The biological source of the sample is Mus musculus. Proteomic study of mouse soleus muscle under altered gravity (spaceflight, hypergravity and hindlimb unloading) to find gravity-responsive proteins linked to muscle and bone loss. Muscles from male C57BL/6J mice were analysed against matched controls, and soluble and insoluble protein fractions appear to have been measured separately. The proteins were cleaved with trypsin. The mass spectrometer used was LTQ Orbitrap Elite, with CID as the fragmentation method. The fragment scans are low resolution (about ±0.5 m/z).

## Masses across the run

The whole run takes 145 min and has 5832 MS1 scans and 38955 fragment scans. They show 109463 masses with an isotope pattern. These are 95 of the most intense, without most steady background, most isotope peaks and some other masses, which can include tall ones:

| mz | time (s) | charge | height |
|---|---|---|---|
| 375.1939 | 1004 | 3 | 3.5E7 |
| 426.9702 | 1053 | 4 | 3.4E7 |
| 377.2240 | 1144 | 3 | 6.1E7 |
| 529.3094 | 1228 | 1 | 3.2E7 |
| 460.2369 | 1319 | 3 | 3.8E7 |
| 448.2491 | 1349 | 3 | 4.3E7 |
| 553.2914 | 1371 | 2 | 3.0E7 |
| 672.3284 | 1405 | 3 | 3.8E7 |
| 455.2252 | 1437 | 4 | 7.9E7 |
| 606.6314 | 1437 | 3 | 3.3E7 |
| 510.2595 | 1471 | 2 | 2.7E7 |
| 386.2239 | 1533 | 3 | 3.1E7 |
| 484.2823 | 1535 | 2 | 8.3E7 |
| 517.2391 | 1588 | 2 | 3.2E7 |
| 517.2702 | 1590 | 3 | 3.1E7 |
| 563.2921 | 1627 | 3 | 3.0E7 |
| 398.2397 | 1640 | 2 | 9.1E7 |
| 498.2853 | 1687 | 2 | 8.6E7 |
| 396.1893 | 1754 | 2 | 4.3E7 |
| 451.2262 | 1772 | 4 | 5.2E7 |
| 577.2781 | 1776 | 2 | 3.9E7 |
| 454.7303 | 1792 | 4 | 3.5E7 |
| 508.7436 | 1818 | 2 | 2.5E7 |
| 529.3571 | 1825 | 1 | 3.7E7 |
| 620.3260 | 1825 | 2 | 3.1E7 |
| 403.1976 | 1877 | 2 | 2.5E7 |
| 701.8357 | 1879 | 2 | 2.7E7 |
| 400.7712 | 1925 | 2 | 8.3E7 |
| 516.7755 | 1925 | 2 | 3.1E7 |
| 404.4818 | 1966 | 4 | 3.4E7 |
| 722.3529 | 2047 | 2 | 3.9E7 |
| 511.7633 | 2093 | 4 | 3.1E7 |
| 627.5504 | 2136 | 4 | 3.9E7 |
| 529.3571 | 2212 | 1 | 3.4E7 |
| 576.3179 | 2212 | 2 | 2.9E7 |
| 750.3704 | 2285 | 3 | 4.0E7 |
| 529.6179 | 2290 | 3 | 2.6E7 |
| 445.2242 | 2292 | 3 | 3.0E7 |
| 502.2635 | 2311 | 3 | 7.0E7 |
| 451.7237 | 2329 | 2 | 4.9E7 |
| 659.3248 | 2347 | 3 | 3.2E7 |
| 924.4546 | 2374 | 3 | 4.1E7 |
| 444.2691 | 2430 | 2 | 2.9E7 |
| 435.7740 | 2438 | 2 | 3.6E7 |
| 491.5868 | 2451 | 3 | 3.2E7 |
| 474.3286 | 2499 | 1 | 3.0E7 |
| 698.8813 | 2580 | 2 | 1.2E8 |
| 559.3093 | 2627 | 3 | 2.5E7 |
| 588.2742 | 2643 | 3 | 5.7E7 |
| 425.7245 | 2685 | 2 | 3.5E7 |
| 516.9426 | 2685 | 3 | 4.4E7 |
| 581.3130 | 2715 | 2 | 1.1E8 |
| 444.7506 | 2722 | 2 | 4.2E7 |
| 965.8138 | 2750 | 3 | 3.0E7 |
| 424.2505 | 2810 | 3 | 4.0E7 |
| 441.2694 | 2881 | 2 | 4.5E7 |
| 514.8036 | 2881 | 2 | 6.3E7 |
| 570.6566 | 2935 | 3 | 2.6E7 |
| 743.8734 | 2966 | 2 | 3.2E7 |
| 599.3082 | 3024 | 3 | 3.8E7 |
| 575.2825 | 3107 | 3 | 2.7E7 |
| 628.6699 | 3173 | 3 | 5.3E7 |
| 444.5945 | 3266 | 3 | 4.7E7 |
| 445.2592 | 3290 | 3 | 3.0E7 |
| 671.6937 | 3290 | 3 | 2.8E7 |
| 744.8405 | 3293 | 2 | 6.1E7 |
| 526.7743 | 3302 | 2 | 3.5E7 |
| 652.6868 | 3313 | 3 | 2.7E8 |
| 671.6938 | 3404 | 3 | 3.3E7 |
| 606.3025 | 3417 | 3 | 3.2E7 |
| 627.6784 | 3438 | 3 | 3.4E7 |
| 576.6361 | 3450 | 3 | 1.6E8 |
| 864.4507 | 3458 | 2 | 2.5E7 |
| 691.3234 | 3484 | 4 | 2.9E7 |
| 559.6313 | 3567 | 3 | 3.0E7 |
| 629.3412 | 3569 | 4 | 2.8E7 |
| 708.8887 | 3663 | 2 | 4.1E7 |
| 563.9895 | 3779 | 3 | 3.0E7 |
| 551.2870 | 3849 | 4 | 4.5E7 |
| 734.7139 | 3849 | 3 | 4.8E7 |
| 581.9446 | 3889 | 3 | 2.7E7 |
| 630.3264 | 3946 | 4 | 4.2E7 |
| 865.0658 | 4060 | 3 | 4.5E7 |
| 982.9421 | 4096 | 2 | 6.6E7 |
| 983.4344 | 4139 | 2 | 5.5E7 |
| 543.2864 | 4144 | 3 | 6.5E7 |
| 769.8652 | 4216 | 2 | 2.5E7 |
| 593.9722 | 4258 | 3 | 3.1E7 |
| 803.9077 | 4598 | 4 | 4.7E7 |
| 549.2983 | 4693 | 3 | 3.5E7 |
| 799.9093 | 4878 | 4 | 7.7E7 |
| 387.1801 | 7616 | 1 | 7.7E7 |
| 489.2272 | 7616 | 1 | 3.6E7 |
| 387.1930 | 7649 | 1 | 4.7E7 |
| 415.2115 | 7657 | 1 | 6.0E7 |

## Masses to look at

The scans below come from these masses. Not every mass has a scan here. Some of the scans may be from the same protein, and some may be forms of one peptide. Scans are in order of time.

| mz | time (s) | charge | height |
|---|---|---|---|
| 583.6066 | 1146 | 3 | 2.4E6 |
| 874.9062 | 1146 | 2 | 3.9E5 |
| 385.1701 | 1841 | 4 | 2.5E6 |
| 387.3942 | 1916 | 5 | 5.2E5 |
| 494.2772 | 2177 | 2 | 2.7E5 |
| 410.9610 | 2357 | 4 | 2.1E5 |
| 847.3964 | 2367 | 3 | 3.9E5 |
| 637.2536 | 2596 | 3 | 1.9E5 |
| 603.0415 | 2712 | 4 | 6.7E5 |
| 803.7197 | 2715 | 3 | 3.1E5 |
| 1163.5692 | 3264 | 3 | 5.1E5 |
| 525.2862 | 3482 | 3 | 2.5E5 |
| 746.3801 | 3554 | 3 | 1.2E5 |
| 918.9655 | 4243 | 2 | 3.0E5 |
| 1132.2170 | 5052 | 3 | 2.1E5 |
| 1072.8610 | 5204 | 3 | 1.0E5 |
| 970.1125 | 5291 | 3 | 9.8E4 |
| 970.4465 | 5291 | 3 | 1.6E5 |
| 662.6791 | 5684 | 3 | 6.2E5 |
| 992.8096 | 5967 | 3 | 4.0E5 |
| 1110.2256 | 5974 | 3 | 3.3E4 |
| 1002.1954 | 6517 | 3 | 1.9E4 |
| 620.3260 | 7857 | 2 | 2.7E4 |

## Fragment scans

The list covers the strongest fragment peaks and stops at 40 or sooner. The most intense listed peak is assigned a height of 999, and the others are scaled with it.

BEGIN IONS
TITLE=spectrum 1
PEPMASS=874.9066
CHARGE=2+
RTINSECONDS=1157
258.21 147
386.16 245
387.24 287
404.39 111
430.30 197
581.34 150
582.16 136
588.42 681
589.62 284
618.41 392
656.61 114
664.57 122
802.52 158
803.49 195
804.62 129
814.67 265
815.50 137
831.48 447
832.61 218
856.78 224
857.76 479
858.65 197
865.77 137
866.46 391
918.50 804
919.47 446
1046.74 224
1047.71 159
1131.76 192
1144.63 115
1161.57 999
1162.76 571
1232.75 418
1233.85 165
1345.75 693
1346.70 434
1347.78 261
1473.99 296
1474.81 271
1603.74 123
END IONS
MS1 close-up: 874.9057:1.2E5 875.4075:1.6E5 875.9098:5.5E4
Match: SSSRAEANDQDAIQEK
Probability: 99%
Source protein: Myotilin (Myot, Q9JIF9)
Labelled peaks:
404.39 y3
588.42 y5
831.48 y7
1131.76 y10
618.41 b6
803.49 b8
918.50 b9
1161.57 b11
581.34 b11^2+
1232.75 b12
1345.75 b13
258.21 y2-H2O
387.24 y3-NH3
1144.63 b11-NH3
865.77 parent-H2O^2+
804.62 b8 iso1
832.61 y7 iso1
919.47 b9 iso1
1162.76 b11 iso1
1233.85 b12 iso1
1346.70 b13 iso1

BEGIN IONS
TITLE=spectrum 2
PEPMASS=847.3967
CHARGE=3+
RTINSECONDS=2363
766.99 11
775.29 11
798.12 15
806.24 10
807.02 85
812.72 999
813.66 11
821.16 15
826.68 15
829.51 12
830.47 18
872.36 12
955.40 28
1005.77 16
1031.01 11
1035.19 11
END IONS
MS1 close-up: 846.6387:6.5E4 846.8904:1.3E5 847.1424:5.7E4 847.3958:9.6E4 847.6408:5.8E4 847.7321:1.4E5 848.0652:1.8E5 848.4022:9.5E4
Match: none found

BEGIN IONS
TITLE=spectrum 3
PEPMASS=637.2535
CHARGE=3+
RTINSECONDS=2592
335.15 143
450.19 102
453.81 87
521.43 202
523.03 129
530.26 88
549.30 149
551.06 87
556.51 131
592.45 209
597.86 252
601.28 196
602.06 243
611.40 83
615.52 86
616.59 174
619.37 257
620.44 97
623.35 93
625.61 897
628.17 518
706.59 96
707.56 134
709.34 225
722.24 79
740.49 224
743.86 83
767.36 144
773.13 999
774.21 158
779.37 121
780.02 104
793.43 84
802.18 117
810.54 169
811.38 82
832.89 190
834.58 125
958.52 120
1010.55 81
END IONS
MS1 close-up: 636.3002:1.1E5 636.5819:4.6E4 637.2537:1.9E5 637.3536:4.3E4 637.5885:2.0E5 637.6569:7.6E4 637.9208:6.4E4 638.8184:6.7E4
Match: C[+57.0215]FDK[+57.0215]FC[+57.0215]ANTC[+57.0215]VDC[+57.0215]R
Probability: 20%
Also possible: [+57.0215]-C[+57.0215]FDKFC[+57.0215]ANTC[+57.0215]VDC[+57.0215]R (15%)
Source protein: Four and a half LIM domains protein 1 (Fhl1, P97447), if the peptide is right
Labelled peaks for the leading candidate:
335.15 y2
450.19 y3
549.30 y4
709.34 y5
810.54 y6
802.18 y12^2+
551.06 b8^2+
601.28 b9^2+
592.45 b9-H2O^2+
779.37 b12-H2O^2+
811.38 y6 iso1

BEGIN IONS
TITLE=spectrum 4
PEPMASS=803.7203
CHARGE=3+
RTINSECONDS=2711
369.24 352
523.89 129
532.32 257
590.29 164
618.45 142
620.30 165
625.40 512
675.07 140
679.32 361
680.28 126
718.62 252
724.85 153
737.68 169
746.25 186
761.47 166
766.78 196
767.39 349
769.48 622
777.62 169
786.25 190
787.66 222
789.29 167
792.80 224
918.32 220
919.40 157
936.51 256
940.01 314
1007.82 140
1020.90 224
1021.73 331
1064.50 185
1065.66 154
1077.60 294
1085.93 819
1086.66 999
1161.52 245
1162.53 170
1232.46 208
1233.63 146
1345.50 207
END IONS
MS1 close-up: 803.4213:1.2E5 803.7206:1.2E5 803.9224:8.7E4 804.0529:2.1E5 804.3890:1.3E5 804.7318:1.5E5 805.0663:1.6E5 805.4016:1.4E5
Relative to scan 1, this peptide measures about 660.34 Da heavier. The peaks in common include that scan's b9, b12 and b13. Moved by the same mass: scan 1's y3 to 1064.50 (y8 here).
Match: SSSRAEANDQDAIQEKFYPPR
Probability: 99%
Source protein: Myotilin (Myot, Q9JIF9)
Labelled peaks:
369.24 y3
532.32 y4
679.32 y5
936.51 y7
1064.50 y8
918.32 b9
523.89 b10^2+
1232.46 b12
1345.50 b13
1020.90 b18^2+
786.25 b8-NH3
792.80 b15-H2O^2+
590.29 a6
1161.52 b11 or y20^2+
680.28 y5 iso1
1065.66 y8 iso1
1233.63 b12 iso1

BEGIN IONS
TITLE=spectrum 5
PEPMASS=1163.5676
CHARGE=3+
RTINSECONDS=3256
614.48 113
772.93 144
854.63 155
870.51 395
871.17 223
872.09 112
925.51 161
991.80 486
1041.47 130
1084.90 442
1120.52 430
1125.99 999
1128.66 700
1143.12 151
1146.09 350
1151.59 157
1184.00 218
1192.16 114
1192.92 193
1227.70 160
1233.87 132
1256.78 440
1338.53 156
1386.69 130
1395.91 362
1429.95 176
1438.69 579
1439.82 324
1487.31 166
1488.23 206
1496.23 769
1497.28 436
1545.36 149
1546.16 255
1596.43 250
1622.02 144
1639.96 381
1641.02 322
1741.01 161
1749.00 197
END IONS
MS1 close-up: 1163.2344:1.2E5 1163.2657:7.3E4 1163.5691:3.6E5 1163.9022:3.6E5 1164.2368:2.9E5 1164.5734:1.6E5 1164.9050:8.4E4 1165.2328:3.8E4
Match: IPSTVDSNYQQSSVNQPVN[+0.9840]AMSSQAANARPTPK
Probability: 80%
Also possible: IPSTVDSNYQQSSVN[+0.9840]QPVNAMSSQAANARPTPK (10%)
Source protein: Myotilin (Myot, Q9JIF9)
Labelled peaks for the leading candidate:
854.63 y8
925.51 y9
1227.70 y12
614.48 y12^2+
1429.95 y14
772.93 y15^2+
1741.01 y17
871.17 y17^2+
1041.47 y20^2+
1084.90 y21^2+
1128.66 y22^2+
1192.92 y23^2+
1256.78 y24^2+
1338.53 y25^2+
1438.69 y27^2+
1496.23 y28^2+
1546.16 y29^2+
1596.43 y30^2+
1639.96 y31^2+
1125.99 y32^3+
1233.87 b11
1749.00 b16
1184.00 y23-H2O^2+
1487.31 y28-H2O^2+

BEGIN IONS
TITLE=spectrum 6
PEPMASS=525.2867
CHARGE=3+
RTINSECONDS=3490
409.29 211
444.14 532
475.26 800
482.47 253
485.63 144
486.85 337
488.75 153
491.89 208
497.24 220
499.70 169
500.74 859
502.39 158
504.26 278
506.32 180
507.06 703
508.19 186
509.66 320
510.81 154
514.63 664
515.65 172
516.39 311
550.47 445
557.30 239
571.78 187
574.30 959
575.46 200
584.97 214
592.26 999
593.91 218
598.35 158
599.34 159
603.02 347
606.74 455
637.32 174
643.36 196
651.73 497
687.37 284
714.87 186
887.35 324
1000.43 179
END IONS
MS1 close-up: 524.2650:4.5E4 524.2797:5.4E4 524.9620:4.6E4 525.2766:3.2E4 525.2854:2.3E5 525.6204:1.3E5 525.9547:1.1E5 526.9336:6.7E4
Match: [+57.0215]-SKQLEDELVSLQK
Probability: 35%
Also possible: SK[+57.0215]QLEDELVSLQK (30%)
Source protein: Tropomyosin alpha-1 chain (Tpm1, P58771), if the peptide is right
Labelled peaks for the leading candidate:
475.26 y4
574.30 y5
687.37 y6
651.73 y11^2+
643.36 b5
887.35 b7
444.14 b7^2+
1000.43 b8
500.74 b8^2+
550.47 b9^2+
593.91 b10^2+
714.87 b12^2+
557.30 y5-NH3
497.24 b4-NH3
491.89 b8-H2O^2+
584.97 b10-H2O^2+
575.46 y5 iso1

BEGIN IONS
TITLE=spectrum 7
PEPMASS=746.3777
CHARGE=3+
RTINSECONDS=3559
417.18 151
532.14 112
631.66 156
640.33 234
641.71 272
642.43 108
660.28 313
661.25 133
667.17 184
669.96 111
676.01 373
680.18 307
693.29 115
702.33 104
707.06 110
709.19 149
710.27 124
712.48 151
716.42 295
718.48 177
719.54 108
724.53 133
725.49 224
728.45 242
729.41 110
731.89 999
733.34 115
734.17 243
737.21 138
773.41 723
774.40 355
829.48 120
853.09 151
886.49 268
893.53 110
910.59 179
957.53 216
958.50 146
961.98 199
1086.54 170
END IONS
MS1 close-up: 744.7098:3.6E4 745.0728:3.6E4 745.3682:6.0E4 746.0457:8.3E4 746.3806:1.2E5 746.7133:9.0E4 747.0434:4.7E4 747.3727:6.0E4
Match: TPDHEIQGSK[+58.0055]EALIQDLER
Probability: 35%
Source protein: Myotilin (Myot, Q9JIF9), if the peptide is right
Labelled peaks:
417.18 y3
532.14 y4
660.28 y5
773.41 y6
886.49 y7
957.53 y8
1086.54 y9
680.18 y11^2+
709.19 y12^2+
829.48 y14^2+
693.29 b6
676.01 b12^2+
733.34 b13^2+
661.25 y5 iso1
774.40 y6 iso1
958.50 y8 iso1

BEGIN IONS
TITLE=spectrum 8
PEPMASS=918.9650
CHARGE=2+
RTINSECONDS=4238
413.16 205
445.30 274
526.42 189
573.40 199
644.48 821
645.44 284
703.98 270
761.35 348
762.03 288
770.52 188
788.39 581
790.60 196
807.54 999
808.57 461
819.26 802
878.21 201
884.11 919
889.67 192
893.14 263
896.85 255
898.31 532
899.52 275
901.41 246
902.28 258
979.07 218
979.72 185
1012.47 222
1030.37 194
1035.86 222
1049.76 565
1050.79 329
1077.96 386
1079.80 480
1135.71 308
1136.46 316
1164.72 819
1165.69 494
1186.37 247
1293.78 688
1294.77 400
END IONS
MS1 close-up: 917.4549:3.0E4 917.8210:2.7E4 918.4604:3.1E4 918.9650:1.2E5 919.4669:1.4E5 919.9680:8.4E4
Match: SIDDLEDELYAQK[+57.0215]LK
Probability: 65%
Also possible: SIDDLEDELYAQKLK[+57.0215] (5%)
Source protein: Tropomyosin alpha-1 chain (Tpm1, P58771), if the peptide is right
Labelled peaks for the leading candidate:
445.30 y3
573.40 y4
644.48 y5
807.54 y6
1049.76 y8
1164.72 y9
1293.78 y10
703.98 y11^2+
761.35 y12^2+
819.26 y13^2+
788.39 b7
1030.37 b9
790.60 y6-NH3
413.16 b4-H2O
526.42 b5-H2O
1012.47 b9-H2O
645.44 y5 iso1
808.57 y6 iso1
1050.79 y8 iso1
1165.69 y9 iso1
1294.77 y10 iso1

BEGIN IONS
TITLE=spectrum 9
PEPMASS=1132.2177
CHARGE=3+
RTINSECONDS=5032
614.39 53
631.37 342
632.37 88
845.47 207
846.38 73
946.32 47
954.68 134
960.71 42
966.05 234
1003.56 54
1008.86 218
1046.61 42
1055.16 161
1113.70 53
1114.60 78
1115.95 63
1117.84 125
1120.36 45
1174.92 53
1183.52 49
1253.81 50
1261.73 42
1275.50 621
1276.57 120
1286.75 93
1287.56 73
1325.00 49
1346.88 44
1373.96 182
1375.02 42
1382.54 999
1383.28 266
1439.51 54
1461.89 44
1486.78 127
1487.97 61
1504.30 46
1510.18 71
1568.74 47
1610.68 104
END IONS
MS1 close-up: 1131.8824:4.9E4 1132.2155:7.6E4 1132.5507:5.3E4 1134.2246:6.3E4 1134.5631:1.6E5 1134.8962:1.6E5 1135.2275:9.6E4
Match: LQEEMLQREEAESTLQSFRQDVDNASLAR selected as M+1
Probability: 25%
Source protein: Vimentin (Vim, P20152), if the peptide is right
Labelled peaks:
845.47 y8
960.71 y9
954.68 y17^2+
1183.52 y21^2+
1261.73 y22^2+
1008.86 y26^3+
1286.75 b10
1486.78 b12
1275.50 b21^2+
1325.00 b22^2+
1610.68 b28^2+
1461.89 y13-NH3
631.37 y6 or b5
1382.54 y24^2+ or b23^2+
846.38 y8 iso1
1287.56 b10 iso1
1487.97 b12 iso1

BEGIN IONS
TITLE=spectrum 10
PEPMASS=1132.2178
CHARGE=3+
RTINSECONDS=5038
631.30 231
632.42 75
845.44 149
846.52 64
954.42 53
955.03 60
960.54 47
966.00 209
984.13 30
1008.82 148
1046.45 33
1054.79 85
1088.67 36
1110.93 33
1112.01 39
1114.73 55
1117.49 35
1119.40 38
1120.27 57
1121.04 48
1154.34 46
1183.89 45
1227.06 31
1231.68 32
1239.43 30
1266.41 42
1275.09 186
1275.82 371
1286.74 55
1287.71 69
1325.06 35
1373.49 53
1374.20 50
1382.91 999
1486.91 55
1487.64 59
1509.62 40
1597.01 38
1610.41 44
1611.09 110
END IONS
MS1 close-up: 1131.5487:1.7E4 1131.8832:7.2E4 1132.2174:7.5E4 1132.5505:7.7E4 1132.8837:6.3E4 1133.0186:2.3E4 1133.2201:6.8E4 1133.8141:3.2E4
Match: LQEEMLQREEAESTLQSFRQDVDNASLAR selected as M+1
Probability: 35%
Source protein: Vimentin (Vim, P20152), if the peptide is right
Labelled peaks:
845.44 y8
960.54 y9
1088.67 y10
1054.79 y19^2+
1119.40 y20^2+
1183.89 y21^2+
1008.82 y26^3+
1286.74 b10
1486.91 b12
1275.09 b21^2+
1610.41 b28^2+
631.30 y6 or b5
846.52 y8 iso1

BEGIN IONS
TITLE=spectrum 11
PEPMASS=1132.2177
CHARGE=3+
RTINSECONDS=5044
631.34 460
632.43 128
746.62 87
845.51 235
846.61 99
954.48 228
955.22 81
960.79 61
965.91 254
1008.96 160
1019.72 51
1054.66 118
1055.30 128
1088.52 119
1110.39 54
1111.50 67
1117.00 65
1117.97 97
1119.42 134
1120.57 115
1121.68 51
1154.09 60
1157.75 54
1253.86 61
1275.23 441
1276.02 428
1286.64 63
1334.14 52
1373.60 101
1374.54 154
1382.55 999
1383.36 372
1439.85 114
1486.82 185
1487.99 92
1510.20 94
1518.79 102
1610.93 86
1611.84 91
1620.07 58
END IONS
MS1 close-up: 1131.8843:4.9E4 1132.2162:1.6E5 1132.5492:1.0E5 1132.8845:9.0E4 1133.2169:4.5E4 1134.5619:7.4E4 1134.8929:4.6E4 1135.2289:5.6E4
Match: LQEEMLQREEAESTLQSFRQDVDNASLAR selected as M+1
Probability: 35%
Source protein: Vimentin (Vim, P20152), if the peptide is right
Labelled peaks:
845.51 y8
1088.52 y10
954.48 y17^2+
1054.66 y19^2+
1119.42 y20^2+
965.91 y25^3+
1008.96 y26^3+
1157.75 b9
1286.64 b10
1486.82 b12
1275.23 b21^2+
631.34 y6 or b5
746.62 y7 or y20^3+
1382.55 y24^2+ or b23^2+
846.61 y8 iso1
1487.99 b12 iso1

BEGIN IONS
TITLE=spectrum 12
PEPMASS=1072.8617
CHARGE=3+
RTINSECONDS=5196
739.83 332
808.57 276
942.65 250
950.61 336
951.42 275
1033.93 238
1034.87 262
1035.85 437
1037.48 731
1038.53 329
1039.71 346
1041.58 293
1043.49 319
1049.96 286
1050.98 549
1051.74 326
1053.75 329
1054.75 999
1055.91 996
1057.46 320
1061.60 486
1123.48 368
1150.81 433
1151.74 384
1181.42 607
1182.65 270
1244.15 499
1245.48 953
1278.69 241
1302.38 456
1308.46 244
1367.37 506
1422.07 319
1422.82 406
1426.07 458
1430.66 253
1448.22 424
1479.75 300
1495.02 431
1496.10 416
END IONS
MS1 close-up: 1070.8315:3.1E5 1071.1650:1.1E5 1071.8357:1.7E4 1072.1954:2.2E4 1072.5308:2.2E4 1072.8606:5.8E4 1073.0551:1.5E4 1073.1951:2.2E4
Match: VQEQELKYEFEQ[+0.9840]GLSEKLSEQELEFR
Probability: 45%
Also possible: VQEQELKYEFEQGLSEKLSEQ[+0.9840]ELEFR (10%); VQEQ[+0.9840]ELKYEFEQGLSEKLSEQELEFR (10%); VQEQELKYEFEQGLSEKLSEQELEFR selected as M+1 (5%)
Source protein: MICOS complex subunit Mic60 (Immt, Q8CAQ8), if the peptide is right
Labelled peaks for the leading candidate:
950.61 y7
1037.48 y8
1150.81 y9
1278.69 y10
1495.02 y12
1035.85 y17^2+
1302.38 y21^2+
1430.66 y23^2+
1448.22 b24^2+
1038.53 y8 iso1
1151.74 y9 iso1
1496.10 y12 iso1

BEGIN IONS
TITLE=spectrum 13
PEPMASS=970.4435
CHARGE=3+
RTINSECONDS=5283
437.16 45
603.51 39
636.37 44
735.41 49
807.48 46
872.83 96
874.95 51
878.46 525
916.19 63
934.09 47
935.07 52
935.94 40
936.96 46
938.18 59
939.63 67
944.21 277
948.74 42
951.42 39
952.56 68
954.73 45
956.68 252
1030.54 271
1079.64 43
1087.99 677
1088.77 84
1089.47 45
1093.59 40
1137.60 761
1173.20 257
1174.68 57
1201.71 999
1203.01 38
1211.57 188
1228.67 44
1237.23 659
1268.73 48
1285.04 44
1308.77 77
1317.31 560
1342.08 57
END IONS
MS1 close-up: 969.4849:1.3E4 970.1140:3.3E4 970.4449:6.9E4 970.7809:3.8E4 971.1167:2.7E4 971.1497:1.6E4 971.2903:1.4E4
Match: YLC[+57.0215]AGAVDFYNNLENFN[+0.9840]VDKEAGER
Probability: 30%
Also possible: YLC[+57.0215]AGAVDFYNN[+0.9840]LENFNVDKEAGER (15%); YLC[+57.0215]AGAVDFYN[+0.9840]NLENFNVDKEAGER (15%); YLC[+57.0215]AGAVDFYNNLEN[+0.9840]FNVDKEAGER (15%)
Source protein: Glycogen [starch] synthase, muscle (Gys1, Q9Z1E4), if the peptide is right
Labelled peaks for the leading candidate:
956.68 y16^2+
1030.54 y17^2+
1087.99 y18^2+
1137.60 y19^2+
1173.20 y20^2+
1201.71 y21^2+
1237.23 y22^2+
1317.31 y23^2+
878.46 y23^3+
916.19 y24^3+
437.16 b3
636.37 b6
735.41 b7
872.83 b15^2+

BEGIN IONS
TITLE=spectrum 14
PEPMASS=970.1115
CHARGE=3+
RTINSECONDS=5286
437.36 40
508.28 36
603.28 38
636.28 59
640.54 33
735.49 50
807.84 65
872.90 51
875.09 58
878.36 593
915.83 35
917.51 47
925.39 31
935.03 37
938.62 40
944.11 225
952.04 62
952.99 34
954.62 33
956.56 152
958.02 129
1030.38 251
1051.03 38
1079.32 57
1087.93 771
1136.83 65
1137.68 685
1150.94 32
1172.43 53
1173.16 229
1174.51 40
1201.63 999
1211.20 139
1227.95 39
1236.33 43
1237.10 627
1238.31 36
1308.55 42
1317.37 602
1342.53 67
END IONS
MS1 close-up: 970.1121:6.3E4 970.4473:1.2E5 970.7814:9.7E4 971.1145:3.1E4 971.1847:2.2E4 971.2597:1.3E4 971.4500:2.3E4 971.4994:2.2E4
Match: YLC[+57.0215]AGAVDFYNNLENFNVDKEAGER
Probability: 90%
Source protein: Glycogen [starch] synthase, muscle (Gys1, Q9Z1E4)
Labelled peaks:
875.09 y15^2+
956.56 y16^2+
1030.38 y17^2+
1087.93 y18^2+
1172.43 y20^2+
878.36 y23^3+
437.36 b3
508.28 b4
636.28 b6
735.49 b7
872.90 b15^2+
1174.51 b20^2+

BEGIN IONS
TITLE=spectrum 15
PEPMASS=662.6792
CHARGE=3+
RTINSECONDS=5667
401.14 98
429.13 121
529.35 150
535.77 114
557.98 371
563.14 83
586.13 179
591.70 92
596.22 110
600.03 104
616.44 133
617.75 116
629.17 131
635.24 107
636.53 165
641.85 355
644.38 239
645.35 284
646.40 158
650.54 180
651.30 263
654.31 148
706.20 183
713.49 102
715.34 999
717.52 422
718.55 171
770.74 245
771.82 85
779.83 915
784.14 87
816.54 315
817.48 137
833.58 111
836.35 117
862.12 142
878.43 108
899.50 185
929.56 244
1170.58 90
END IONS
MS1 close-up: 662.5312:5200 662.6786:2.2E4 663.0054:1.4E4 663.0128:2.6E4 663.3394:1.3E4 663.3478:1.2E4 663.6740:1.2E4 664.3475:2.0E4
Match: not identified

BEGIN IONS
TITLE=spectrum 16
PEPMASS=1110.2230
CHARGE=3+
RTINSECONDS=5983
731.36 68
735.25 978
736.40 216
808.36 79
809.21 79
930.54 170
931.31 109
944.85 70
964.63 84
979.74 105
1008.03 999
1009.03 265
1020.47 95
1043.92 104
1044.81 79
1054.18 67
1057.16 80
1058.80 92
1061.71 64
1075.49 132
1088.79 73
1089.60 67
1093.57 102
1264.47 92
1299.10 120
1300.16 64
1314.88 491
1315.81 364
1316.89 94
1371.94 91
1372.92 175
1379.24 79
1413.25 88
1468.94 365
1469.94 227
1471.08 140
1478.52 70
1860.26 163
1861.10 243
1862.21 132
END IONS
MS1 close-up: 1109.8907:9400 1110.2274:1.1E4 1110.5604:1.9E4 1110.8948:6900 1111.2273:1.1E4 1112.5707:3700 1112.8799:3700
Match: VVQC[+57.0215]SDLGLDKVPWDFPPDTTLLDLQNNK selected as M+1
Probability: 55%
Also possible: VVQC[+57.0215]SDLGLDKVPWDFPPDTTLLDLQNN[+0.9840]K (10%); VVQC[+57.0215]SDLGLDKVPWDFPPDTTLLDLQN[+0.9840]NK (10%); VVQC[+57.0215]SDLGLDKVPWDFPPDTTLLDLQ[+0.9840]NNK (5%)
Source protein: Decorin (Dcn, P28654)
Labelled peaks for the leading candidate:
1058.80 y9
1371.94 y12
1468.94 y13
735.25 y13^2+
1057.16 y18^2+
1314.88 b12
930.54 b16^2+
1299.10 b23^2+
1413.25 b25^2+
1315.81 b12 iso1
1469.94 y13 iso1

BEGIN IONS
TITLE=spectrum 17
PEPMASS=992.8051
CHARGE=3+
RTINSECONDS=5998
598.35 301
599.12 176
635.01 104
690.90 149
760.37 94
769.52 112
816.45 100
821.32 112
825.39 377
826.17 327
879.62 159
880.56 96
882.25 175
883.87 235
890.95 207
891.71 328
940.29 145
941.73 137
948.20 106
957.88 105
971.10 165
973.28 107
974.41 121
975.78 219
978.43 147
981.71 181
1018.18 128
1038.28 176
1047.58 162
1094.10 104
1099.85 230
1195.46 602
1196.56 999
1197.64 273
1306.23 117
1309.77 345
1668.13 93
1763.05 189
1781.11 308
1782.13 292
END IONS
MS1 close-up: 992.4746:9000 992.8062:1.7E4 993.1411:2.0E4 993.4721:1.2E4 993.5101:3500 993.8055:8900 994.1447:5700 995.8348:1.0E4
Match: VTATYNQSPASFLSSILPSQPDYC[+57.0215]N[+0.9840]SK
Probability: 25%
Also possible: VTATYNQSPASFLSSILPSQ[+0.9840]PDYC[+57.0215]NSK (25%)
Source protein: Myotilin (Myot, Q9JIF9), if the peptide is right
Labelled peaks for the leading candidate:
1196.56 y10
1309.77 y11
690.90 b13^2+
1668.13 b16
1781.11 b17
890.95 b17^2+
825.39 b16-H2O^2+
1763.05 b17-H2O
882.25 b17-H2O^2+
974.41 b19-H2O^2+
1038.28 b20-H2O^2+
1197.64 y10 iso1
1782.13 b17 iso1

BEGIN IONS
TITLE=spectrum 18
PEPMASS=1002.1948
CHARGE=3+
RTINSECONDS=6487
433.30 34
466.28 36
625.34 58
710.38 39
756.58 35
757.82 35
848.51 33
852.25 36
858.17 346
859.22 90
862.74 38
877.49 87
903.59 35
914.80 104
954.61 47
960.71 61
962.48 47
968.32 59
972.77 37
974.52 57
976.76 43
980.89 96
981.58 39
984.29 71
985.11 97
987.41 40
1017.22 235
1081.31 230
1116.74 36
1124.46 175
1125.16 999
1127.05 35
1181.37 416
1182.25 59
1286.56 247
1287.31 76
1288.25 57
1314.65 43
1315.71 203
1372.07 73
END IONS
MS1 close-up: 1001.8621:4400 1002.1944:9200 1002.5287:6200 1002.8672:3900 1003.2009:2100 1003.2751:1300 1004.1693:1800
Match: FDLGPLLSEPLVLYN[+0.9840]QNLSNRPSFNR
Probability: 30%
Also possible: FDLGPLLSEPLVLYNQNLSNRPSFN[+0.9840]R (15%); FDLGPLLSEPLVLYNQNLSN[+0.9840]RPSFNR (15%); FDLGPLLSEPLVLYNQN[+0.9840]LSNRPSFNR (10%)
Source protein: Myozenin-1 (Myoz1, Q9JK37), if the peptide is right
Labelled peaks for the leading candidate:
862.74 y14^2+
1017.22 y17^2+
1081.31 y18^2+
1125.16 y19^2+
1181.37 y20^2+
1286.56 y22^2+
858.17 y22^3+
877.49 y23^3+
1372.07 y24^2+
914.80 y24^3+
433.30 b4
756.58 b7
1314.65 y11-H2O
625.34 b6-H2O
954.61 b9-H2O

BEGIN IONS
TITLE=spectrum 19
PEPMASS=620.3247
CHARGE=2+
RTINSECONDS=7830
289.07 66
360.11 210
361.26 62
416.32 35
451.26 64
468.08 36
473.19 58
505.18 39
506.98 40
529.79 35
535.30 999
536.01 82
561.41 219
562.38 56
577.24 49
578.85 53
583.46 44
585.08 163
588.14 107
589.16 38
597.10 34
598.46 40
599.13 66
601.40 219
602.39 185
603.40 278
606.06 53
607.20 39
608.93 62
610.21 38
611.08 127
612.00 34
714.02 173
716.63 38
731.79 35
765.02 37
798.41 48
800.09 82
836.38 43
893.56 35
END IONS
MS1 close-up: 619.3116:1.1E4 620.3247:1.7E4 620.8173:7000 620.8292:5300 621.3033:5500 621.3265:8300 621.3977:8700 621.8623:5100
Match: no confident match

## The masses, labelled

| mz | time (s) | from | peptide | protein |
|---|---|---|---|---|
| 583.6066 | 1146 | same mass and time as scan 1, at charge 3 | SSSRAEANDQDAIQEK | Myot |
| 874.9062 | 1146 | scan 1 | SSSRAEANDQDAIQEK | Myot |
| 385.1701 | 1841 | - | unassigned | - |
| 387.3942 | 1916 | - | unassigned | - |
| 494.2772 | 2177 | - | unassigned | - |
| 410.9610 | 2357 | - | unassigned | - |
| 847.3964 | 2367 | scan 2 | unassigned | - |
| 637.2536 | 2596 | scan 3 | C[+57.0215]FDK[+57.0215]FC[+57.0215]ANTC[+57.0215]VDC[+57.0215]R (only a guess) | Fhl1, if the peptide is right |
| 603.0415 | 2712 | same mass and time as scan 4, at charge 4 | SSSRAEANDQDAIQEKFYPPR | Myot |
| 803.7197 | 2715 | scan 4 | SSSRAEANDQDAIQEKFYPPR | Myot |
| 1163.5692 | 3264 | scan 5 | IPSTVDSNYQQSSVNQPVN[+0.9840]AMSSQAANARPTPK (site uncertain) | Myot |
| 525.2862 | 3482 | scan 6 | [+57.0215]-SKQLEDELVSLQK (only a guess) | Tpm1, if the peptide is right |
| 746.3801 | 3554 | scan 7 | TPDHEIQGSK[+58.0055]EALIQDLER (only a guess) | Myot, if the peptide is right |
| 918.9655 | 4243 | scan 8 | SIDDLEDELYAQK[+57.0215]LK (uncertain) | Tpm1, if the peptide is right |
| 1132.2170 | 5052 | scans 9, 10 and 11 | LQEEMLQREEAESTLQSFRQDVDNASLAR selected as M+1 (only a guess) | Vim, if the peptide is right |
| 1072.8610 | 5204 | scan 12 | VQEQELKYEFEQ[+0.9840]GLSEKLSEQELEFR (only a guess) | Immt, if the peptide is right |
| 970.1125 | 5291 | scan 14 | YLC[+57.0215]AGAVDFYNNLENFNVDKEAGER | Gys1 |
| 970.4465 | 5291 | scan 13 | YLC[+57.0215]AGAVDFYNNLENFN[+0.9840]VDKEAGER (only a guess) | Gys1, if the peptide is right |
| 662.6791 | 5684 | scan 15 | unassigned | - |
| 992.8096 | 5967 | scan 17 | VTATYNQSPASFLSSILPSQPDYC[+57.0215]N[+0.9840]SK (only a guess) | Myot, if the peptide is right |
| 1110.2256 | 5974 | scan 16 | VVQC[+57.0215]SDLGLDKVPWDFPPDTTLLDLQNNK selected as M+1 (modification uncertain) | Dcn |
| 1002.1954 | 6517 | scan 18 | FDLGPLLSEPLVLYN[+0.9840]QNLSNRPSFNR (only a guess) | Myoz1, if the peptide is right |
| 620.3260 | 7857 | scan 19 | unassigned | - |

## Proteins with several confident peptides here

- Scans 1, 4 and 5: 3 peptides of Myotilin (Myot, Q9JIF9). These scans cover residues 111-143 and 229-249 of its 496 residues. Scans 7 and 17 may belong here too.